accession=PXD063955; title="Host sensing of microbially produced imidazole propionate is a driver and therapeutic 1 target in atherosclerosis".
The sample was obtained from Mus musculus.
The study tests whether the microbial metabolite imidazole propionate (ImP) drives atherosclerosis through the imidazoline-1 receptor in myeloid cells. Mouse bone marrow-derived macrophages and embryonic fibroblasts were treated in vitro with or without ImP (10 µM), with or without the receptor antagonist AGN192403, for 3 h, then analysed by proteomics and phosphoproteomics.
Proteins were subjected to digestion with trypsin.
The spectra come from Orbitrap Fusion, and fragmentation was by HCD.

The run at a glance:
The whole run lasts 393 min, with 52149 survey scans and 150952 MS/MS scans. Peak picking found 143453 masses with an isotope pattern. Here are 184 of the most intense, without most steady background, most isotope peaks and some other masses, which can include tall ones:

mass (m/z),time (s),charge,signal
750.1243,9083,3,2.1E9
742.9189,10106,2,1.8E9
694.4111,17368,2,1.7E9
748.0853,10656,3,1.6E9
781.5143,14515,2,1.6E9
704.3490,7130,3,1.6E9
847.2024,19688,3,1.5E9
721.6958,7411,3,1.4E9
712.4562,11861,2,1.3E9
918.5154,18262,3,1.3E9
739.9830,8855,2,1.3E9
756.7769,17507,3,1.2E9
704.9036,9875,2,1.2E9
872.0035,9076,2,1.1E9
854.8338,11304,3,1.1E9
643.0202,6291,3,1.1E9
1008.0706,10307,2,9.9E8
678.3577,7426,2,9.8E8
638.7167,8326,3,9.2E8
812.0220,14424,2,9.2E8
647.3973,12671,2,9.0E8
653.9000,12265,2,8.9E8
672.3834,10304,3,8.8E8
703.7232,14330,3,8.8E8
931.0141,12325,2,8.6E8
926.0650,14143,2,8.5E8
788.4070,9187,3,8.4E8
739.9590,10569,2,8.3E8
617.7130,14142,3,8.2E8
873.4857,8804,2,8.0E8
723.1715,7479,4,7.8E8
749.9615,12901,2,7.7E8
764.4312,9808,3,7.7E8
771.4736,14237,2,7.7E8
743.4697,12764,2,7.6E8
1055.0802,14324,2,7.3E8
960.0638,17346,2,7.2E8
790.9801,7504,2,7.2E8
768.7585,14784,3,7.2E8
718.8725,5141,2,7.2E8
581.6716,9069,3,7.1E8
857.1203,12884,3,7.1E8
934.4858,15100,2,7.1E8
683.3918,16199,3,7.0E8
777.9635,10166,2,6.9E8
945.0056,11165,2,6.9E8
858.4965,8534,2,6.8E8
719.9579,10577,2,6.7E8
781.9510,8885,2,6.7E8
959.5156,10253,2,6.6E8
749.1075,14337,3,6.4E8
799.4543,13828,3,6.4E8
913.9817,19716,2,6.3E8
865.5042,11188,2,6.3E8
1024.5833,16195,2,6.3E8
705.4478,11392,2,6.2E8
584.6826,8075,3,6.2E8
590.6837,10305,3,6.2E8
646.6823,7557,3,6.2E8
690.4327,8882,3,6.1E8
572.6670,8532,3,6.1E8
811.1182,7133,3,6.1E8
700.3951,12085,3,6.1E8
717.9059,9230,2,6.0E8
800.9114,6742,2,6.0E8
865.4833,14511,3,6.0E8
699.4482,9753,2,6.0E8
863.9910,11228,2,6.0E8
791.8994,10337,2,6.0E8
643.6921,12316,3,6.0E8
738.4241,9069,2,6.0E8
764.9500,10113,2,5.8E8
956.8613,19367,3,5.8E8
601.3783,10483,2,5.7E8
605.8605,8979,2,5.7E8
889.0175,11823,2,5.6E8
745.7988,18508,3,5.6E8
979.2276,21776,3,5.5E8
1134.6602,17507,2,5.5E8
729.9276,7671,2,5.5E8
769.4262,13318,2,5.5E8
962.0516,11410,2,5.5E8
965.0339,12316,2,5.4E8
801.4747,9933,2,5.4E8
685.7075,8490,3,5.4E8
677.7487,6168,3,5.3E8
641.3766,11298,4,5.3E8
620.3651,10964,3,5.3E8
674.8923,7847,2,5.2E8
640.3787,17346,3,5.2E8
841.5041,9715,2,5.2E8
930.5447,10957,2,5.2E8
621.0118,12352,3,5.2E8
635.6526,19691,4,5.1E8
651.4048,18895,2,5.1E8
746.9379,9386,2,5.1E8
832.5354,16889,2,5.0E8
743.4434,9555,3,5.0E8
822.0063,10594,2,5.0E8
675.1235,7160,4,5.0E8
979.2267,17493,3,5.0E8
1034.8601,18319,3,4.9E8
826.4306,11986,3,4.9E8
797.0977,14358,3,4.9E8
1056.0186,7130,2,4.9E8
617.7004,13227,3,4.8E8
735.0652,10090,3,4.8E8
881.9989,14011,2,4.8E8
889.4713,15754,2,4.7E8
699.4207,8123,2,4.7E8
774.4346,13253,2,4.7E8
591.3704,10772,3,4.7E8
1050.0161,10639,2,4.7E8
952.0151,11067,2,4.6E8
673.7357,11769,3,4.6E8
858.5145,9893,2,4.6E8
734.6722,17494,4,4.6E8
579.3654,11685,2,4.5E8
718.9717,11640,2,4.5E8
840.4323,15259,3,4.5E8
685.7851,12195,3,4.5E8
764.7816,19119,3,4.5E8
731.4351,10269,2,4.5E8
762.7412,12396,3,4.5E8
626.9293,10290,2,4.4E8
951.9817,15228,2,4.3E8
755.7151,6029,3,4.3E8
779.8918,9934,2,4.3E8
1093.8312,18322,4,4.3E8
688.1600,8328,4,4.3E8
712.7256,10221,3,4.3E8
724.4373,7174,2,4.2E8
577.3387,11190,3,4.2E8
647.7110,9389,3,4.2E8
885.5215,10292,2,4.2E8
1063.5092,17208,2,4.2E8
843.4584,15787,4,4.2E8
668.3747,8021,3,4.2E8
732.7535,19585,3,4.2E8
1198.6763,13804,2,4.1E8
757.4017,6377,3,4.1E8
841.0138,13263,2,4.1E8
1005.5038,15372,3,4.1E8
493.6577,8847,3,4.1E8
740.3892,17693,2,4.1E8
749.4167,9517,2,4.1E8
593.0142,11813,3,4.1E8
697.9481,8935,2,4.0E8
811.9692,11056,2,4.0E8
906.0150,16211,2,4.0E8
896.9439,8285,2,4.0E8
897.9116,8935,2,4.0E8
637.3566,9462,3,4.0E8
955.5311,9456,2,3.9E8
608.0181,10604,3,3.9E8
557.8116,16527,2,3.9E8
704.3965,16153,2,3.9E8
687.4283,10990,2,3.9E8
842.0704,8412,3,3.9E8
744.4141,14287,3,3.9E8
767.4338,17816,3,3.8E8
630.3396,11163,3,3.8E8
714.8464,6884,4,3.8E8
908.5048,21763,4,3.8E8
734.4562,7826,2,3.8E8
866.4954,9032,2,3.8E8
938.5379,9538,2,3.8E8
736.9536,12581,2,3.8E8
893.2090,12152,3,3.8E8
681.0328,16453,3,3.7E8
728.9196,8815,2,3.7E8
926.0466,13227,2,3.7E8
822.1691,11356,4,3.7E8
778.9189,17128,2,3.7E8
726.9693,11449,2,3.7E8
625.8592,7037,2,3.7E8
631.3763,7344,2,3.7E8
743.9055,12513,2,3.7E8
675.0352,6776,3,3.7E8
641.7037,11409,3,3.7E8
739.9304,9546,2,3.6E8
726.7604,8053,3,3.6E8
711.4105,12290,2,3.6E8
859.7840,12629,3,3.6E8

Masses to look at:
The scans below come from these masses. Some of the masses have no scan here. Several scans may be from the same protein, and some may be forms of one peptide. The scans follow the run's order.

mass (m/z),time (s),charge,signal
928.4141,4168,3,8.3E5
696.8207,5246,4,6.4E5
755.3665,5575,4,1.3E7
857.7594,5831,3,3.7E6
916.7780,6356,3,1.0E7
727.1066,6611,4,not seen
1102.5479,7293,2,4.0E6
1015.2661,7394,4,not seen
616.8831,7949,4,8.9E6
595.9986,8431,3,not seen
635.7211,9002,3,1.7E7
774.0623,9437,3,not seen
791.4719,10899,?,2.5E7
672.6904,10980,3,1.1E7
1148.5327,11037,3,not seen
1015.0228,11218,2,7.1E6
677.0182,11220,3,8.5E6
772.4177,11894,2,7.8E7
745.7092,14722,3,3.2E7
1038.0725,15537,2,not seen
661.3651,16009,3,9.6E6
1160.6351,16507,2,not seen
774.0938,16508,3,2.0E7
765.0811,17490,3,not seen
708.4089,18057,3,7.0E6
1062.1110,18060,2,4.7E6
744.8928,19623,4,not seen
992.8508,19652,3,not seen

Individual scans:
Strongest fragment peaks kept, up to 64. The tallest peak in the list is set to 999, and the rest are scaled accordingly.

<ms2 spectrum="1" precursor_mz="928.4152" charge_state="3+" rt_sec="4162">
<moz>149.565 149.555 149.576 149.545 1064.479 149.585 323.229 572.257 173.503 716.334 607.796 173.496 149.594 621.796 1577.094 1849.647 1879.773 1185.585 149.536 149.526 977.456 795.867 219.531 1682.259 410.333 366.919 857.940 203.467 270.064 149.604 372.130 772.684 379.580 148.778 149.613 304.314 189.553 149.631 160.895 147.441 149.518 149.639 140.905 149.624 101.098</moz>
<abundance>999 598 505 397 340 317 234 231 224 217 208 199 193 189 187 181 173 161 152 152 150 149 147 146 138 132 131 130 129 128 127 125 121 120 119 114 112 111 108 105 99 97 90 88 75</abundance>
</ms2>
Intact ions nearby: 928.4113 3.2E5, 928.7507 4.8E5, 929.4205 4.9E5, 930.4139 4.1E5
Interpretation: [TMTpro]-Q[Ammonia-loss]DHPSSM[Oxidation]GVYGQESGGFSGPGENR - very weak, 35%
Fragment matches:
1064.479 y11
572.257 b8(2+)
716.334 y7
621.796 b9(2+)
977.456 y10
795.867 b12(2+)

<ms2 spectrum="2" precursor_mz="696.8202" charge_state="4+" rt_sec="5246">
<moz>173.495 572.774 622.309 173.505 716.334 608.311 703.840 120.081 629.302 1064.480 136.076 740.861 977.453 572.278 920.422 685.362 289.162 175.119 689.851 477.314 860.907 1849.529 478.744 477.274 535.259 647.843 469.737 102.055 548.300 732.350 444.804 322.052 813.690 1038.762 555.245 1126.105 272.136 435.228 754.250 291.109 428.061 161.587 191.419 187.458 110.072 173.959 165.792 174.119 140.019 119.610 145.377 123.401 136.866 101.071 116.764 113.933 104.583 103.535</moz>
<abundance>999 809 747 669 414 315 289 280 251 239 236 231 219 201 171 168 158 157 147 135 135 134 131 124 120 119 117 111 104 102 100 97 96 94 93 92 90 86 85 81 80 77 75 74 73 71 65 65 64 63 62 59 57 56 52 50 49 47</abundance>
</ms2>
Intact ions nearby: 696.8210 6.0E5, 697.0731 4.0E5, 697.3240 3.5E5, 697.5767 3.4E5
Interpretation: [TMTpro]-QDHPSSMGVYGQESGGFSGPGENR - very strong, 99%
Fragment matches:
572.774 b8(2+)
622.309 b9(2+)
716.334 y7
703.840 b10(2+)
120.081 F immonium
629.302 y6
1064.480 y11
136.076 Y immonium
977.453 y10
572.278 y5
920.422 y9
685.362 b3
289.162 y2
175.119 y1
860.907 b13(2+)
478.744 b6(2+)
535.259 b7-H2O(2+)
469.737 b6-H2O(2+)
102.055 E immonium
548.300 b2
732.350 b11(2+)
272.136 y2-NH3
435.228 b5(2+)
110.072 H immonium
101.071 Q immonium

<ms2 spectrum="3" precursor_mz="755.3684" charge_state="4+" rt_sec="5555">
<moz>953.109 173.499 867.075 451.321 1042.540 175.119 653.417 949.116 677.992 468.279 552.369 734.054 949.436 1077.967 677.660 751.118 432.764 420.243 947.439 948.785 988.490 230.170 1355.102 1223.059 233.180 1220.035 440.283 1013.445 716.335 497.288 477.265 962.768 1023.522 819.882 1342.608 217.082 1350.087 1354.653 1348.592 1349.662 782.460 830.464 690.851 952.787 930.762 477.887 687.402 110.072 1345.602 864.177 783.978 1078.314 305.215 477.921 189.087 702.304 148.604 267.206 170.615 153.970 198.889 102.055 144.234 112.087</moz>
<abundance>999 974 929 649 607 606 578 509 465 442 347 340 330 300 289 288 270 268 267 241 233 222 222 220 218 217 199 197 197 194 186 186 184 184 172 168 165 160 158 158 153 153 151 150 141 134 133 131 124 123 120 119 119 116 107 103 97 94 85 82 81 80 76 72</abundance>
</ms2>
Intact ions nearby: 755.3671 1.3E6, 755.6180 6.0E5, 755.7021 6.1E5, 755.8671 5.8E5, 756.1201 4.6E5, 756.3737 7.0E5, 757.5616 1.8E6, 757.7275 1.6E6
Interpretation: [TMTpro]-DGPLGEDSERYDEEEEAAK[TMTpro]DR - strong, 90%
Fragment matches:
867.075 y20(3+)
175.119 y1
949.116 b20(3+) M+1
677.992 y14(3+) M+1
1077.967 b16(2+)
677.660 y14(3+)
751.118 prec-NH3(4+)
432.764 y5(2+)
420.243 b1
948.785 b20(3+)
988.490 b7
1223.059 y18(2+)
1013.445 b15(2+)
497.288 y6(2+)
477.265 b2
819.882 b12(2+)
690.851 y9(2+)
687.402 b4
305.215 cleaved tag
102.055 E immonium
112.087 R-NH3 immonium

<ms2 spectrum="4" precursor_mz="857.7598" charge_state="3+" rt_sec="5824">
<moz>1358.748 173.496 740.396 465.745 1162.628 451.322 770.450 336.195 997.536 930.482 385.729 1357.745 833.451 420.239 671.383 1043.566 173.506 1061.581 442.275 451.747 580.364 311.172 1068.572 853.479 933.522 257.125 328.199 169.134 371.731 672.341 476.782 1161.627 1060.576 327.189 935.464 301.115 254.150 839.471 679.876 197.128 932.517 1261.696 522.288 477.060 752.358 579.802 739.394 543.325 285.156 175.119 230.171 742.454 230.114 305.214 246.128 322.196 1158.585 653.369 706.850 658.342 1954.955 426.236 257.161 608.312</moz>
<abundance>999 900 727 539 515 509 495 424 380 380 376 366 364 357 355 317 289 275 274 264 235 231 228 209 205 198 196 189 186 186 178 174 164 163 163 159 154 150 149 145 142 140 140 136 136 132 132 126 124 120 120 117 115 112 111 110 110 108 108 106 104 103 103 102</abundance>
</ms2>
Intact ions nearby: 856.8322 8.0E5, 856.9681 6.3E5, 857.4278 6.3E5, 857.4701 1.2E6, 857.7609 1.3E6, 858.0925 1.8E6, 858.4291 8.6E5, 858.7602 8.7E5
Interpretation: [TMTpro]-HTQVC[Carbamidomethyl]IN[Deamidated]GQC[Carbamidomethyl]AGSIC[Carbamidomethyl]EK[TMTpro] - very strong, 99%
Fragment matches:
740.396 y3
465.745 b5(2+)
451.322 y1
770.450 b4
336.195 b3(2+)
997.536 y6
930.482 b5
385.729 b4(2+)
671.383 b3
1043.566 b6
442.275 b1
580.364 y2
1068.572 y7
853.479 y4
672.341 b9(2+)
327.189 b3-H2O(2+)
301.115 int N[Deamidated]GQ
522.288 b6(2+)
752.358 b10(2+)
579.802 b7(2+)
543.325 b2
742.454 a4
230.114 int TQ
305.214 cleaved tag
1158.585 b7
653.369 b3-H2O
608.312 b8(2+)

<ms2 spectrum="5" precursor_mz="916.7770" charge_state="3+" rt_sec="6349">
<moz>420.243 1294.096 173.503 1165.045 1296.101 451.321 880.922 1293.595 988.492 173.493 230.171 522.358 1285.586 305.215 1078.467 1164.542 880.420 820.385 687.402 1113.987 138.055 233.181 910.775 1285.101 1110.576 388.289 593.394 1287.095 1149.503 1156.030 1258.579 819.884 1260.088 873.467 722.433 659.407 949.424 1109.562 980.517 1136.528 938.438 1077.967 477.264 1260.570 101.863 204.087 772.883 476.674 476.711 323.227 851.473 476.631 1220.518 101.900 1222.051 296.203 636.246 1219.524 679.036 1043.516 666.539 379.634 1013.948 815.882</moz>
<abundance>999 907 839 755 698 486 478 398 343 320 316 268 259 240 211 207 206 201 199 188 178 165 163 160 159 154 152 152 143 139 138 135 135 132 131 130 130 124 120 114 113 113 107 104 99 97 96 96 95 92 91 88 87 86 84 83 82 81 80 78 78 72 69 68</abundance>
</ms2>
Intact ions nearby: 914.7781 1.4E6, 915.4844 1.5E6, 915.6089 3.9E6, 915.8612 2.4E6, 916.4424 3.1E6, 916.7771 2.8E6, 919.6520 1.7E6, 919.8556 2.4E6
Interpretation: [TMTpro]-DGPLGEDSERYDEEEEAAK[TMTpro] selected as M+1 - moderate, 65%
Fragment matches:
420.243 b1
1165.045 y18(2+) M+1
451.321 y1
880.922 y12(2+) M+1
988.492 b7
522.358 y2
305.215 cleaved tag
1078.467 b16(2+) M+1
1164.542 y18(2+)
880.420 y12(2+)
820.385 b12(2+) M+1
687.402 b4
910.775 prec-NH3(3+)
1110.576 y7 M+1
593.394 y3
1156.030 y18-NH3(2+)
819.884 b12(2+)
873.467 b6
722.433 y4
659.407 a4
1109.562 y7
980.517 y6
1077.967 b16(2+)
477.264 b2
851.473 y5

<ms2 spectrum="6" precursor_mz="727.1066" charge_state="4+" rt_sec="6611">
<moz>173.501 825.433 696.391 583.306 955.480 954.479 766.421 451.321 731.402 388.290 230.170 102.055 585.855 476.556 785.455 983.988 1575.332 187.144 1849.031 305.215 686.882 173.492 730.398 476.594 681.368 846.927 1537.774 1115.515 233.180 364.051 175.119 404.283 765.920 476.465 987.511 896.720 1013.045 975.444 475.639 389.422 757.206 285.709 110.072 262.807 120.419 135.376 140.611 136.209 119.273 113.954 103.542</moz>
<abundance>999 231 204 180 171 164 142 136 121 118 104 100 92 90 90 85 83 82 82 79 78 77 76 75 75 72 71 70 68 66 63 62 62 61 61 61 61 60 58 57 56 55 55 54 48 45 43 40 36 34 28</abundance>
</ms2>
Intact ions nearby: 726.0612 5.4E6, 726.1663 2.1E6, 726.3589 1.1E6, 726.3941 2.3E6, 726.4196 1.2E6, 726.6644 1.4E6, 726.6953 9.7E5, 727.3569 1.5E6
Interpretation: [TMTpro]-YDLEEC[Carbamidomethyl]TC[Carbamidomethyl]ASSDGK[TMTpro]DDK[TMTpro] - very strong, 99%
Fragment matches:
825.433 b4
696.391 b3
583.306 b2
955.480 b5 M+1
954.479 b5
451.321 y1
102.055 E immonium
585.855 y5(2+)
305.215 cleaved tag
686.882 y7(2+)
730.398 y8(2+)
681.368 y3
765.920 y9(2+)

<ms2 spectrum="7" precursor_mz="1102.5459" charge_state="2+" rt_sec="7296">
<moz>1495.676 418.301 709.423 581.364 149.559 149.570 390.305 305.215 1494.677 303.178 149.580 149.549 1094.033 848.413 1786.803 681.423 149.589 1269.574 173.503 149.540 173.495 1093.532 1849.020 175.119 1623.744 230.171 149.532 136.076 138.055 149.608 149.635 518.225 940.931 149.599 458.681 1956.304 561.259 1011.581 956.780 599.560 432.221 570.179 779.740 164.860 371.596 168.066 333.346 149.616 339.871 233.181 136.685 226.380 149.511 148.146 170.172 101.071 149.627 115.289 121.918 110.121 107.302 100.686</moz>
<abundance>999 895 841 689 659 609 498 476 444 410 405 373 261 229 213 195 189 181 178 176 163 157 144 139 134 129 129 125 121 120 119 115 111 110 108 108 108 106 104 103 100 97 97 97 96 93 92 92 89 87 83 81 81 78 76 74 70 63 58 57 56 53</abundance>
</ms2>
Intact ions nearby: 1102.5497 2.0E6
Interpretation: [TMTpro]-LYQPEYQ[Deamidated]EVSTEEQR - weak, 55%; alternatively [TMTpro]-LYQPEYQEVSTEEQR selected as M+1 - very weak, 30%
A deamidated peptide is hard to tell from a heavier isotope of the unmodified one.
Fragment matches, assuming the first:
1495.676 y12
418.301 b1
709.423 b3
581.364 b2
390.305 a1
305.215 cleaved tag
303.178 y2
1094.033 prec-NH3(2+)
848.413 y7
1786.803 y14
681.423 a3
1269.574 y10
1093.532 prec-H2O(2+)
175.119 y1
1623.744 y13
136.076 Y immonium
518.225 int YQPE
561.259 y4
432.221 y3
101.071 Q immonium

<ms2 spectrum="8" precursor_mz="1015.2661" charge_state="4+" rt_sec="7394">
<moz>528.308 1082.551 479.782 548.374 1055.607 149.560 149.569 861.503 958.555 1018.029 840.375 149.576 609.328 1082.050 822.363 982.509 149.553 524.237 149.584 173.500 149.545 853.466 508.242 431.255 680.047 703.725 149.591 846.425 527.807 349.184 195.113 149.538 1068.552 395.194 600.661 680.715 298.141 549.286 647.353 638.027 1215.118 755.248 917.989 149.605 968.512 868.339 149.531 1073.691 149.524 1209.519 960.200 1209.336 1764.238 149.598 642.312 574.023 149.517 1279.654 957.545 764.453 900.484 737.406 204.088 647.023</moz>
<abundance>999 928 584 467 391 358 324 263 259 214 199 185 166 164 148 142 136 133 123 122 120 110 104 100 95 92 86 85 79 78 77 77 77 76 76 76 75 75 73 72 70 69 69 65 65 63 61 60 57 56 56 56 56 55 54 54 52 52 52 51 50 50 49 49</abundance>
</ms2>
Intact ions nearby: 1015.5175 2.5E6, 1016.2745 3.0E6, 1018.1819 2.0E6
Interpretation: [TMTpro]-DEPAEQGELK[TMTpro]EEAEPPAEETSQPPPSEPK[TMTpro] - very strong, 99%
Fragment matches:
528.308 y7(2+)
1082.551 b14(2+)
479.782 y6(2+)
548.374 y2
1055.607 y7
861.503 y5
958.555 y6
1018.029 b13(2+)
982.509 b12(2+)
524.237 int PPAEE
853.466 b10(2+)
508.242 int PPPSE
431.255 y5(2+)
846.425 b5
195.113 int PP
395.194 int AEPP
298.141 int EPA
549.286 b2
1215.118 b17(2+)
917.989 b11(2+)
1279.654 b18(2+)
764.453 y4

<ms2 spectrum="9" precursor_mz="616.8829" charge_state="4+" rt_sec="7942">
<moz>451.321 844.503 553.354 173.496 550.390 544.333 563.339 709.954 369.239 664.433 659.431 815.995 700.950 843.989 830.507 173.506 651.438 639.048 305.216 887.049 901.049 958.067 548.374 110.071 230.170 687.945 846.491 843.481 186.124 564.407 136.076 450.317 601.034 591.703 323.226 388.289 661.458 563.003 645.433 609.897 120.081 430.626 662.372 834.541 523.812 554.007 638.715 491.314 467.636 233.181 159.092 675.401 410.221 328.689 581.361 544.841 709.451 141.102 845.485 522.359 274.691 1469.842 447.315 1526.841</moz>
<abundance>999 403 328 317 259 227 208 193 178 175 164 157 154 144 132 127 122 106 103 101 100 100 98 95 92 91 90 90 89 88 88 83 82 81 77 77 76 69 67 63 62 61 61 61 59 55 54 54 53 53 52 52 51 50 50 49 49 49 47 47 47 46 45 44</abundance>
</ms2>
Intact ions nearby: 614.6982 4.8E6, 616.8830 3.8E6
Interpretation: [TMTpro]-RK[TMTpro]PDIVTPN[Deamidated]GLNVK[TMTpro] - very strong, 98%
Fragment matches:
451.321 y1
844.503 b10(2+)
553.354 b4(2+)
550.390 y2
544.333 b9(3+)
563.339 b10(3+)
709.954 b7(2+)
369.239 b4(3+)
664.433 y3
659.431 b6(2+)
815.995 b9(2+)
700.950 b7-H2O(2+)
639.048 b12(3+)
305.216 cleaved tag
901.049 b11(2+)
958.067 b12(2+)
601.034 b11(3+)
609.897 b5(2+)
834.541 y5
523.812 y7(2+)
544.841 b4-NH3(2+)
447.315 b2(2+)

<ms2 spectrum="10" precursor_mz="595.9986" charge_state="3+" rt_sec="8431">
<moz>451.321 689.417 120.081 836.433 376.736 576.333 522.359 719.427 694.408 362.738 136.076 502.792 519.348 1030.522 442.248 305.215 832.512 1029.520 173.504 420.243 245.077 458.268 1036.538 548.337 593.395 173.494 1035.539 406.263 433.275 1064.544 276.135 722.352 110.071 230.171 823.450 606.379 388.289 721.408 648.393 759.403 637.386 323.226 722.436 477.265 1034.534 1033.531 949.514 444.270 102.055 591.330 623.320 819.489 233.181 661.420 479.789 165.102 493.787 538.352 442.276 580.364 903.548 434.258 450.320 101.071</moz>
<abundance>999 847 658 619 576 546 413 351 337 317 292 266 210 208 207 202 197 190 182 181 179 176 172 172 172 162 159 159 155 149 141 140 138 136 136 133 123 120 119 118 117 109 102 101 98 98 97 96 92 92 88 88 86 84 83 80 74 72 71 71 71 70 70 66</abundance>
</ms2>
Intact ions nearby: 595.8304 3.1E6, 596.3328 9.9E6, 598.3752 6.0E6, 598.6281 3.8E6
Interpretation: [TMTpro]-TLSDDLDEAAK[TMTpro] - very strong, 99%
Fragment matches:
451.321 y1
836.433 b5
522.359 y2
519.348 b2
305.215 cleaved tag
593.395 y3
406.263 b1
1064.544 b7
606.379 b3
721.408 b4
722.436 y4
949.514 b6
102.055 E immonium

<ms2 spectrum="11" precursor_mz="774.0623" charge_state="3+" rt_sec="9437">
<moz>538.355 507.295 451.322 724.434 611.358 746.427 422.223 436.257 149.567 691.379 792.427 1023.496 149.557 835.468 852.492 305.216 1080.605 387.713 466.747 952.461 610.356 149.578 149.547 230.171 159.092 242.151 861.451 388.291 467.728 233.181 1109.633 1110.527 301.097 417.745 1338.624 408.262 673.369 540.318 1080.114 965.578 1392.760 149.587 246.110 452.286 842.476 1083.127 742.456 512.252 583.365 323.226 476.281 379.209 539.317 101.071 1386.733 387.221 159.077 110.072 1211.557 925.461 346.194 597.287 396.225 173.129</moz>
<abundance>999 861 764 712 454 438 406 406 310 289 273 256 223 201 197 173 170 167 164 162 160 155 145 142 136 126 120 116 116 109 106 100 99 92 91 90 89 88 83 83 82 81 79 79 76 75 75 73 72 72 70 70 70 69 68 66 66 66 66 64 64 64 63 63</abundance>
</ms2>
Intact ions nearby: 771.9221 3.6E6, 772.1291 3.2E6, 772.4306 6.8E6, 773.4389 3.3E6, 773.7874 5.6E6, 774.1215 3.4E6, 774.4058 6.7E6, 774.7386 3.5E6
Interpretation: [TMTpro]-MAPSTC[Carbamidomethyl]ASTGSLQWSK[TMTpro] - strong, 90%
Fragment matches:
538.355 y2
507.295 b2
451.322 y1
724.434 y3
436.257 b1
691.379 b4
792.427 b5
1023.496 b7
835.468 y4-NH3
852.492 y4
305.216 cleaved tag
952.461 b6
159.092 W immonium
242.151 int LQ
1109.633 y7
1110.527 b8
417.745 y4-H2O(2+)
408.262 a1
673.369 b4-H2O
965.578 y5
246.110 int STG
101.071 Q immonium
159.077 int AS

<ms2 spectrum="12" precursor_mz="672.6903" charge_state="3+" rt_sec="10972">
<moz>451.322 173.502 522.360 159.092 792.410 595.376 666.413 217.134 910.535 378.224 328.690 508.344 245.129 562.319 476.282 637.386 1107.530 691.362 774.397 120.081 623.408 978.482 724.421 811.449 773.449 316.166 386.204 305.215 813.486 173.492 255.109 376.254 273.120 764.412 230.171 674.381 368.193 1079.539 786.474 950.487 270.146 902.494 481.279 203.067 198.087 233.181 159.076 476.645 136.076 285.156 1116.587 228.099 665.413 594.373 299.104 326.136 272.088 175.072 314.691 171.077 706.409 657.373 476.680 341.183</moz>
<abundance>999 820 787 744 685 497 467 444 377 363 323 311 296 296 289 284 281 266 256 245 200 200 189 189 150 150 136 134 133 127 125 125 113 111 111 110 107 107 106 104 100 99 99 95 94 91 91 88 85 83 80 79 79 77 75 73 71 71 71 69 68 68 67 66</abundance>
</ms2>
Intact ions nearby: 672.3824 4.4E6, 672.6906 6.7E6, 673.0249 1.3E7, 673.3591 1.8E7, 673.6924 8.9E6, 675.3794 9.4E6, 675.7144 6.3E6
Interpretation: LGNTISSLFGGGTSSDAK[TMTpro] - strong, 90%
Fragment matches:
451.322 y1
522.360 y2
637.386 y3
120.081 F immonium
724.421 y4
811.449 y5
386.204 b4
305.215 cleaved tag
255.109 int GNT-H2O
273.120 int GNT
368.193 b4-H2O
481.279 b5-H2O
285.156 b3
706.409 y4-H2O

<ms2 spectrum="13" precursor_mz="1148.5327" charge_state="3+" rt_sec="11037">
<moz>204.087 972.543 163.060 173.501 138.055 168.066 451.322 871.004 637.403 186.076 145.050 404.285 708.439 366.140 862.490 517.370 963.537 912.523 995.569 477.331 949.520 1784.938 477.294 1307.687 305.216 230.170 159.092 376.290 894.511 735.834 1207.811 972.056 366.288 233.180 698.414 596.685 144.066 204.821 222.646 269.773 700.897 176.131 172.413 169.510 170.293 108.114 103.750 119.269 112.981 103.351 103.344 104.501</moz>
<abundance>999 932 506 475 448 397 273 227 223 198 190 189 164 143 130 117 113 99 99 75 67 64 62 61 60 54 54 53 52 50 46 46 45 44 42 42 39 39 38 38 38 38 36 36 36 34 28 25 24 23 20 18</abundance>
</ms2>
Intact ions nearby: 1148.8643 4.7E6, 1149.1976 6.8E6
Interpretation: [TMTpro]-VIN[Glycan:HexNAc2Hex8]DTWAWK[TMTpro] - strong, 90%
Fragment matches:
204.087 oxonium HexNAc
972.543 Y1(2+)
138.055 oxonium HexNAc fragment
168.066 oxonium HexNAc-2H2O
451.322 y1
871.004 Y0(2+)
637.403 y2
186.076 oxonium HexNAc-H2O
404.285 b1
708.439 y3
366.140 oxonium HexHexNAc
517.370 b2
995.569 y5
305.216 cleaved tag
159.092 W immonium
376.290 a1
144.066 oxonium HexNAc fragment

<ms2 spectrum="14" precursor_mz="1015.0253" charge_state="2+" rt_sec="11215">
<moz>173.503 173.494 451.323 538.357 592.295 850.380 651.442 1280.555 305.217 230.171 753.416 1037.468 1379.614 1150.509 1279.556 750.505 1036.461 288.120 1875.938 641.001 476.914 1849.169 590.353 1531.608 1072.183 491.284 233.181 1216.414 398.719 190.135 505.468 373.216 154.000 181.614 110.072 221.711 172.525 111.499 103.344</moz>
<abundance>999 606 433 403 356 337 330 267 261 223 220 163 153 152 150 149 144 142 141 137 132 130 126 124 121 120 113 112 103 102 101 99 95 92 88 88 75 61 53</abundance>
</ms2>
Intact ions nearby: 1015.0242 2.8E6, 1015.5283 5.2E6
Interpretation: [TMTpro]-GDDEEWNEVLSK[TMTpro] - very strong, 99%
Fragment matches:
451.323 y1
538.357 y2
592.295 b3
850.380 b5
651.442 y3
305.217 cleaved tag
1037.468 b6 M+1
1150.509 b7
1279.556 b8
750.505 y4
1036.461 b6

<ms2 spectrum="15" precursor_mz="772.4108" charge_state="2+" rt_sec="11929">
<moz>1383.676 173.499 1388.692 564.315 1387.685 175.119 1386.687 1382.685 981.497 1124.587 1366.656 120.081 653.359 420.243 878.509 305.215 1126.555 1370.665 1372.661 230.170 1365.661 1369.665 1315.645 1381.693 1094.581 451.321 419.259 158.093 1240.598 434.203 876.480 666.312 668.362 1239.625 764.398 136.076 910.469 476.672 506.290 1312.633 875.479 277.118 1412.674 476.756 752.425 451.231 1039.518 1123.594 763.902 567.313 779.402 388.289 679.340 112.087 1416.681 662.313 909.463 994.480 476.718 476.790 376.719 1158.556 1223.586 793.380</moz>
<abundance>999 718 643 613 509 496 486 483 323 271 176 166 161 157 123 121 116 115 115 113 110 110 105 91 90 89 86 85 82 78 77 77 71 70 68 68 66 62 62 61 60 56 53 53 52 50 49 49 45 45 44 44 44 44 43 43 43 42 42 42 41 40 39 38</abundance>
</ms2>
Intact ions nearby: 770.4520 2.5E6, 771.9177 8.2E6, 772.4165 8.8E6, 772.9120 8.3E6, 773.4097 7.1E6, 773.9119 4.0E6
Interpretation: [TMTpro]-DMDLSQYVIR - strong, 90%
Fragment matches:
175.119 y1
1124.587 y9
420.243 b1
878.509 y7
305.215 cleaved tag
158.093 y1-NH3
666.312 b3
764.398 prec-NH3(2+) M+1
136.076 Y immonium
763.902 prec-NH3(2+)
779.402 b4
112.087 R-NH3 immonium
994.480 b6
Another precursor seems to contribute: [TMTpro]-DFTPSGIAGAFR (2+), giving b2 567.313, b3 668.362, y9 875.479, b6 909.463, y11 1123.594

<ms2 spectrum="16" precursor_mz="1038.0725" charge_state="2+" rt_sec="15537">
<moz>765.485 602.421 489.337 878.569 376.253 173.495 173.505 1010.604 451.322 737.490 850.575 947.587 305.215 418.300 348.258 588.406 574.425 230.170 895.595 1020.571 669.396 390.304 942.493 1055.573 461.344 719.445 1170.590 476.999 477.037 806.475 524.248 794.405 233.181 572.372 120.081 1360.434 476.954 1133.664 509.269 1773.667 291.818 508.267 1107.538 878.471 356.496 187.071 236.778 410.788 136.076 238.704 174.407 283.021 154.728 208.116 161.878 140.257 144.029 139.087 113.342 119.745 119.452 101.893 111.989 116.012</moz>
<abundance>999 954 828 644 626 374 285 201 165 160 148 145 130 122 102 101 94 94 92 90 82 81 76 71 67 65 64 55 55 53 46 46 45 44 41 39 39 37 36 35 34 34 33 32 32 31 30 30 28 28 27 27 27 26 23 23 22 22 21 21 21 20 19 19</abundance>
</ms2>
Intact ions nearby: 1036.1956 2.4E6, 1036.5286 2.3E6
Interpretation: [TMTpro]-LAVMSVDLGSESMK[TMTpro] - very strong, 99%
Fragment matches:
489.337 b2
451.322 y1
305.215 cleaved tag
418.300 b1
588.406 b3
1020.571 b7
669.396 y3
390.304 a1
942.493 y6
1055.573 y7
461.344 a2
719.445 b4
1170.590 y8
806.475 b5
1133.664 b8

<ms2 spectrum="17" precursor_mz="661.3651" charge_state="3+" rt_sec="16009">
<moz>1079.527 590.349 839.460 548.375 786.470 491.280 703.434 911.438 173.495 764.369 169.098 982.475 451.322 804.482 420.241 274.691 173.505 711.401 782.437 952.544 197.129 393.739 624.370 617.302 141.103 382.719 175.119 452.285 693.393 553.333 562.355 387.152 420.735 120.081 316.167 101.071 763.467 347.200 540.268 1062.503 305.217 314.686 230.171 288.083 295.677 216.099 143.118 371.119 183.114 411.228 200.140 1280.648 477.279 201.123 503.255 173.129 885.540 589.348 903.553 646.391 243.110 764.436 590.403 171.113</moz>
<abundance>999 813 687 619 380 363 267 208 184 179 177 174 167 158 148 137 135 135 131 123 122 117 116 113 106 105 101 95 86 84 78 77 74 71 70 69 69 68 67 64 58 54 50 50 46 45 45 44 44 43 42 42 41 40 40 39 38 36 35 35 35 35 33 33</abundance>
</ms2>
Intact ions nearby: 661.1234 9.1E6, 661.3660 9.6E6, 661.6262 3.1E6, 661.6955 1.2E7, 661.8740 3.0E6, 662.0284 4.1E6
Interpretation: [TMTpro]-DAVITVPAFFNQAER - strong, 90%
Fragment matches:
1079.527 y9
590.349 b3
786.470 b5-H2O
491.280 b2
703.434 b4
911.438 y7
764.369 y6
169.098 int PA
982.475 y8
804.482 b5
420.241 b1
197.129 int VP
617.302 y5
141.103 int PA-CO
175.119 y1
562.355 a3
120.081 F immonium
316.167 int PAF
101.071 Q immonium
540.268 y9(2+)
1062.503 y9-NH3
305.217 cleaved tag
143.118 int AV-CO
183.114 int TV-H2O
201.123 int TV
503.255 y4
173.129 int TV-CO
885.540 b6-H2O
903.553 b6
243.110 int NQ
171.113 int AV

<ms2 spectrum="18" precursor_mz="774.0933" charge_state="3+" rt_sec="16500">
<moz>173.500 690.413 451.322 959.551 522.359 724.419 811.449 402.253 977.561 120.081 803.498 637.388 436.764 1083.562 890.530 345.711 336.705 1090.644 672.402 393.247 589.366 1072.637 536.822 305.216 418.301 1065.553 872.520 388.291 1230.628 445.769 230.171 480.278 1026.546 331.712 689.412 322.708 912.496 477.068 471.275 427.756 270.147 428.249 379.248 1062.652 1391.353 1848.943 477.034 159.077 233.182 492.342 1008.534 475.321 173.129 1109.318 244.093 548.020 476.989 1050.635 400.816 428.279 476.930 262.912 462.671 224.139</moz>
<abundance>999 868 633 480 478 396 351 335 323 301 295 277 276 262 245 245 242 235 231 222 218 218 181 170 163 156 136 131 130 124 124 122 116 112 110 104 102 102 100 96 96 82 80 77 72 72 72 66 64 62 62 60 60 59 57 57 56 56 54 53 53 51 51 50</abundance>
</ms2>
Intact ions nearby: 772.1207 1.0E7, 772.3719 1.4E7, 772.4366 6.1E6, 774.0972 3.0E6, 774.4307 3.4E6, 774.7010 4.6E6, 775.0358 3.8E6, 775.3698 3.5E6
Relative to scan 12, the neutral mass is about 304.21 Da heavier. The peaks in common include that scan's y1, y2, y3, y4 and y5. Moved by the same mass: scan 12's b3 to 589.366, b4 to 690.413.
Interpretation: [TMTpro]-LGNTISSLFGGGTSSDAK[TMTpro] - very strong, 99%
Fragment matches:
690.413 b4
451.322 y1
959.551 b7-H2O
522.359 y2
724.419 y4
811.449 y5
977.561 b7
120.081 F immonium
803.498 b5
637.388 y3
1083.562 y9
890.530 b6
1090.644 b8
672.402 b4-H2O
589.366 b3
1072.637 b8-H2O
305.216 cleaved tag
418.301 b1
1065.553 y9-H2O
872.520 b6-H2O
1230.628 y10
1026.546 y8
912.496 y6
1062.652 a8
159.077 int GT
1008.534 y8-H2O
475.321 b2

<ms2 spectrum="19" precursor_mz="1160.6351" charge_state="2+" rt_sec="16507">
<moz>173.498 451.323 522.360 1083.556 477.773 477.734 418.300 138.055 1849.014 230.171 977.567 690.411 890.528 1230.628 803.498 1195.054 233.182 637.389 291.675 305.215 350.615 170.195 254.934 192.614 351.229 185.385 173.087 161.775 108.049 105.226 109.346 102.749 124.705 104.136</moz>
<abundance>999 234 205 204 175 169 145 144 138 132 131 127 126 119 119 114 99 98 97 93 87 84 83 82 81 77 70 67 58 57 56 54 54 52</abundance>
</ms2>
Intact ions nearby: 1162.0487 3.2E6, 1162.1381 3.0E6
Same neutral mass as scan 18, at another charge and at about the same time. Recurring here: scan 18's b5, b6, b7, y1, y2, y3, y9 and y10.
Interpretation: [TMTpro]-LGNTISSLFGGGTSSDAK[TMTpro] - very strong, 99%
Fragment matches:
451.323 y1
522.360 y2
1083.556 y9
418.300 b1
977.567 b7
690.411 b4
890.528 b6
1230.628 y10
803.498 b5
637.389 y3
305.215 cleaved tag

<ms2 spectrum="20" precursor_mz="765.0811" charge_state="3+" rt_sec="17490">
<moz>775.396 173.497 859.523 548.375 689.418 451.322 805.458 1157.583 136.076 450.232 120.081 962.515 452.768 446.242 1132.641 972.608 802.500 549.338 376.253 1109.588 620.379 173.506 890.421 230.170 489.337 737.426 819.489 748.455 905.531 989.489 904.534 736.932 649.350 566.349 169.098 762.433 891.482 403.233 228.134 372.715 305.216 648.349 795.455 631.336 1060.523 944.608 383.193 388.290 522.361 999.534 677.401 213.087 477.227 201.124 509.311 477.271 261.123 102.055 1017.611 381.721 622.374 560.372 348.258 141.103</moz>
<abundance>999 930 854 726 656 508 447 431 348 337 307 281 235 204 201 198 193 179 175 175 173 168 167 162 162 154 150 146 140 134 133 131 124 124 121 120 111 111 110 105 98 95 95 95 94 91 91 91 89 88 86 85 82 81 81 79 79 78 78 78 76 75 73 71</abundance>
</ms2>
Interpretation: [TMTpro]-AAN[Deamidated]SLEAFIFETQDK[TMTpro] - strong, 95%
Fragment matches:
451.322 y1
120.081 F immonium
962.515 b7
376.253 b1
1109.588 b8
649.350 b4
566.349 y2
762.433 b5
891.482 b6
305.216 cleaved tag
795.455 y4
631.336 b4-H2O
102.055 E immonium
348.258 a1
Another precursor seems to contribute: [TMTpro]-AIAELGIYPAVDPLDSTSR (3+), giving y4 450.232, b2 489.337, b3 560.372, b4 689.418, y7 775.396, b5 802.500, b6 859.523, y8 890.421, b7 972.608, y9 989.489, y11 1157.583

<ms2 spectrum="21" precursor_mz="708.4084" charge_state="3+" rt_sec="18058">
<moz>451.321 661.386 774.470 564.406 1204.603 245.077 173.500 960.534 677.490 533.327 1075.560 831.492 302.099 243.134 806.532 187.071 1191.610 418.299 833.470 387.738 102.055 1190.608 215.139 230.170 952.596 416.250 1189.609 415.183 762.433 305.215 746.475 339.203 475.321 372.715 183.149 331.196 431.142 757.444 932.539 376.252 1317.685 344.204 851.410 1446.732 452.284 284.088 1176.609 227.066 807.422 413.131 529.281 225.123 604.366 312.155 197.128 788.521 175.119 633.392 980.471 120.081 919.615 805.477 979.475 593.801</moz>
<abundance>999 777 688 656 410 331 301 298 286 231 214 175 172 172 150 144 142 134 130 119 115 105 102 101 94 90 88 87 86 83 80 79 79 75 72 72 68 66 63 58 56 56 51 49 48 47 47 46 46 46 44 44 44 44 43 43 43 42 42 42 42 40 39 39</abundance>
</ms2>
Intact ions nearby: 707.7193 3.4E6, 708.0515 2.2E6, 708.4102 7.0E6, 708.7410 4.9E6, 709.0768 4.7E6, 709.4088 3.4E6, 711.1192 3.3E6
Interpretation: [TMTpro]-LDQIGEDELELLK[TMTpro] - very strong, 99%
Fragment matches:
451.321 y1
661.386 b3
774.470 b4
564.406 y2
1204.603 b8
245.077 int ED
960.534 b6
677.490 y3
533.327 b2
1075.560 b7
831.492 b5
302.099 int GED
243.134 int EL
806.532 y4
187.071 int GE
418.299 b1
102.055 E immonium
215.139 int EL-CO
415.183 int IGED
305.215 cleaved tag
746.475 a4
431.142 int GEDE
757.444 b4-NH3
1317.685 b9
1446.732 b10
284.088 int GED-H2O
1176.609 a8
227.066 int ED-H2O
225.123 int EL-H2O
788.521 y4-H2O
633.392 a3
919.615 y5
Another precursor seems to contribute: [TMTpro]-AVETGAVPLQMLETAMR (3+), giving y1 175.119, b2 475.321, b3 604.366, b5 762.433, b6 833.470, y7 851.410, b7 932.539, y8 979.475, y10 1189.609

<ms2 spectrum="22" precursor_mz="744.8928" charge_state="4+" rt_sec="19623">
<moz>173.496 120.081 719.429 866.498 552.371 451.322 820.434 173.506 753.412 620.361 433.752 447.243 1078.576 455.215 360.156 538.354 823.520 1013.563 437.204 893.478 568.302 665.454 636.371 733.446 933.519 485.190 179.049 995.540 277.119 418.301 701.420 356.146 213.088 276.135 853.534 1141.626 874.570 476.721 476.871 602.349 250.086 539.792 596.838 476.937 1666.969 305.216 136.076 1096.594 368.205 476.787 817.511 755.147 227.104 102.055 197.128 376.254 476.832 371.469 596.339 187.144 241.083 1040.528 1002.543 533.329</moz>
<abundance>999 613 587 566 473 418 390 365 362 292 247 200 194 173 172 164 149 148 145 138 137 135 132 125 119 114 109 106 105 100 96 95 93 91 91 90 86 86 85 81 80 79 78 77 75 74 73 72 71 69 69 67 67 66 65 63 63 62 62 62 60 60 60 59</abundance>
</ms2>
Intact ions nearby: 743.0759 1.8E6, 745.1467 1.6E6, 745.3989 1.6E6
Interpretation: [TMTpro]-VESVFETLVEDSPEEESTLTK[TMTpro] - very strong, 99%
Fragment matches:
120.081 F immonium
719.429 b4
866.498 b5
552.371 y2
451.322 y1
620.361 b3
1078.576 b7-H2O
665.454 y3
485.190 int PEEE
995.540 b6
701.420 b4-H2O
356.146 int PEE
853.534 y5
602.349 b3-H2O
305.216 cleaved tag
1096.594 b7
102.055 E immonium
533.329 b2

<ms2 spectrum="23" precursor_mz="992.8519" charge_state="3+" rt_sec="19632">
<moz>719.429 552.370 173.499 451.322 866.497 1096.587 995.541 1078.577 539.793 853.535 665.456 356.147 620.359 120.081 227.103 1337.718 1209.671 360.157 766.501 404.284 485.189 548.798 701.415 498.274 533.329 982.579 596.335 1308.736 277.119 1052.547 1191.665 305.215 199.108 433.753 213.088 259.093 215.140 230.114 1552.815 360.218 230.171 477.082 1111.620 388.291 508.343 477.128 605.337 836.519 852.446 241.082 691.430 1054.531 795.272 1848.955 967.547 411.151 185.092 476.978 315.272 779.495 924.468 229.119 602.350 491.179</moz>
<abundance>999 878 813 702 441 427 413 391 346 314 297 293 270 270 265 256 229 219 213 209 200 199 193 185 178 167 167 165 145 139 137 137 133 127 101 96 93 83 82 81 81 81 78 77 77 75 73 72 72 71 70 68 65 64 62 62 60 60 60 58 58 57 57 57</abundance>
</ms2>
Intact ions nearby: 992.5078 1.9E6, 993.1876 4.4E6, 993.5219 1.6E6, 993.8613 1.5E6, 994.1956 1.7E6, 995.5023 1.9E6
The same neutral mass as scan 22, in a different charge state and at about the same time. The peaks in common include scan 22's b4, b5, b6, b7, y1, y2, y3 and y5.
Interpretation: [TMTpro]-VESVFETLVEDSPEEESTLTK[TMTpro] - very strong, 99%
Fragment matches:
719.429 b4
552.370 y2
451.322 y1
866.497 b5
1096.587 b7
995.541 b6
1078.577 b7-H2O
853.535 y5
665.456 y3
356.147 int PEE
620.359 b3
120.081 F immonium
227.103 int PE
1337.718 y9
1209.671 b8
766.501 y4
404.284 b1
485.189 int PEEE
701.415 b4-H2O
533.329 b2
982.579 y6
1308.736 b9
277.119 int FE
1191.665 b8-H2O
305.215 cleaved tag
199.108 int PE-CO
259.093 int EE
215.140 int TL
1552.815 b11
1111.620 y7
241.082 int EE-H2O
691.430 a4
967.547 a6
185.092 int SP
229.119 int VE
602.350 b3-H2O

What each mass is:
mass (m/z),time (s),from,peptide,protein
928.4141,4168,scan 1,[TMTpro]-Q[Ammonia-loss]DHPSSM[Oxidation]GVYGQESGGFSGPGENR (only a guess),"Ewsr1, if the peptide is right"
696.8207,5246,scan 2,[TMTpro]-QDHPSSMGVYGQESGGFSGPGENR,Ewsr1
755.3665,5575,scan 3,[TMTpro]-DGPLGEDSERYDEEEEAAK[TMTpro]DR,Gys1
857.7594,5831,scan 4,[TMTpro]-HTQVC[Carbamidomethyl]IN[Deamidated]GQC[Carbamidomethyl]AGSIC[Carbamidomethyl]EK[TMTpro],Adam10
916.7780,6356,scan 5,[TMTpro]-DGPLGEDSERYDEEEEAAK[TMTpro] selected as M+1 (uncertain),"Gys1, if the peptide is right"
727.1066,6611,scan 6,[TMTpro]-YDLEEC[Carbamidomethyl]TC[Carbamidomethyl]ASSDGK[TMTpro]DDK[TMTpro],Adam10
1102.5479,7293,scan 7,[TMTpro]-LYQPEYQ[Deamidated]EVSTEEQR (uncertain),Hyou1
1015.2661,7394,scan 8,[TMTpro]-DEPAEQGELK[TMTpro]EEAEPPAEETSQPPPSEPK[TMTpro],Hyou1
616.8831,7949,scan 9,[TMTpro]-RK[TMTpro]PDIVTPN[Deamidated]GLNVK[TMTpro],Gys1
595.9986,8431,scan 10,[TMTpro]-TLSDDLDEAAK[TMTpro],Nat10
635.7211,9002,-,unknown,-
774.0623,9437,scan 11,[TMTpro]-MAPSTC[Carbamidomethyl]ASTGSLQWSK[TMTpro],Adam10
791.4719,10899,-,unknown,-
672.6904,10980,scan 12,LGNTISSLFGGGTSSDAK[TMTpro],Hyou1
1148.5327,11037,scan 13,[TMTpro]-VIN[Glycan:HexNAc2Hex8]DTWAWK[TMTpro],Hyou1
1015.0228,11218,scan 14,[TMTpro]-GDDEEWNEVLSK[TMTpro],Nat10
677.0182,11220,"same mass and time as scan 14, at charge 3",[TMTpro]-GDDEEWNEVLSK[TMTpro],Nat10
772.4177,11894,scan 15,[TMTpro]-DMDLSQYVIR,Nat10
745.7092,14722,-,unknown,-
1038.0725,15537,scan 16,[TMTpro]-LAVMSVDLGSESMK[TMTpro],Hyou1
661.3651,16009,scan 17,[TMTpro]-DAVITVPAFFNQAER,Hyou1
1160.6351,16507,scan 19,[TMTpro]-LGNTISSLFGGGTSSDAK[TMTpro],Hyou1
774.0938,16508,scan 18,[TMTpro]-LGNTISSLFGGGTSSDAK[TMTpro],Hyou1
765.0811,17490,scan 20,[TMTpro]-AAN[Deamidated]SLEAFIFETQDK[TMTpro],Hyou1
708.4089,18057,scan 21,[TMTpro]-LDQIGEDELELLK[TMTpro],Txndc9
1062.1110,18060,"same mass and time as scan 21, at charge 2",[TMTpro]-LDQIGEDELELLK[TMTpro],Txndc9
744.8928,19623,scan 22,[TMTpro]-VESVFETLVEDSPEEESTLTK[TMTpro],Hyou1
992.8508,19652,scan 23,[TMTpro]-VESVFETLVEDSPEEESTLTK[TMTpro],Hyou1

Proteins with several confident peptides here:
- Scans 3 and 9: 2 peptides of Glycogen [starch] synthase, muscle (Gys1, Q9Z1E4). These scans cover residues 272-285 and 665-685 of its 738 residues. Scan 5 may belong here too.
- Scans 4, 6 and 11: 3 peptides of Disintegrin and metalloproteinase domain-containing protein 10 (Adam10, O35598). These scans cover residues 559-592 and 603-618 of its 749 residues.
- Scans 7, 8, 12, 13, 16, 17, 18, 19, 20, 22 and 23: 8 peptides of Hypoxia up-regulated protein 1 (Hyou1, Q9JKR6). These scans cover residues 33-46, 171-185, 556-594, 614-642, 739-768 and 860-868 of its 999 residues.
- Scans 10, 14 and 15: 3 peptides of RNA cytidine acetyltransferase (Nat10, Q8K224). These scans cover residues 932-942 and 957-978 of its 1024 residues.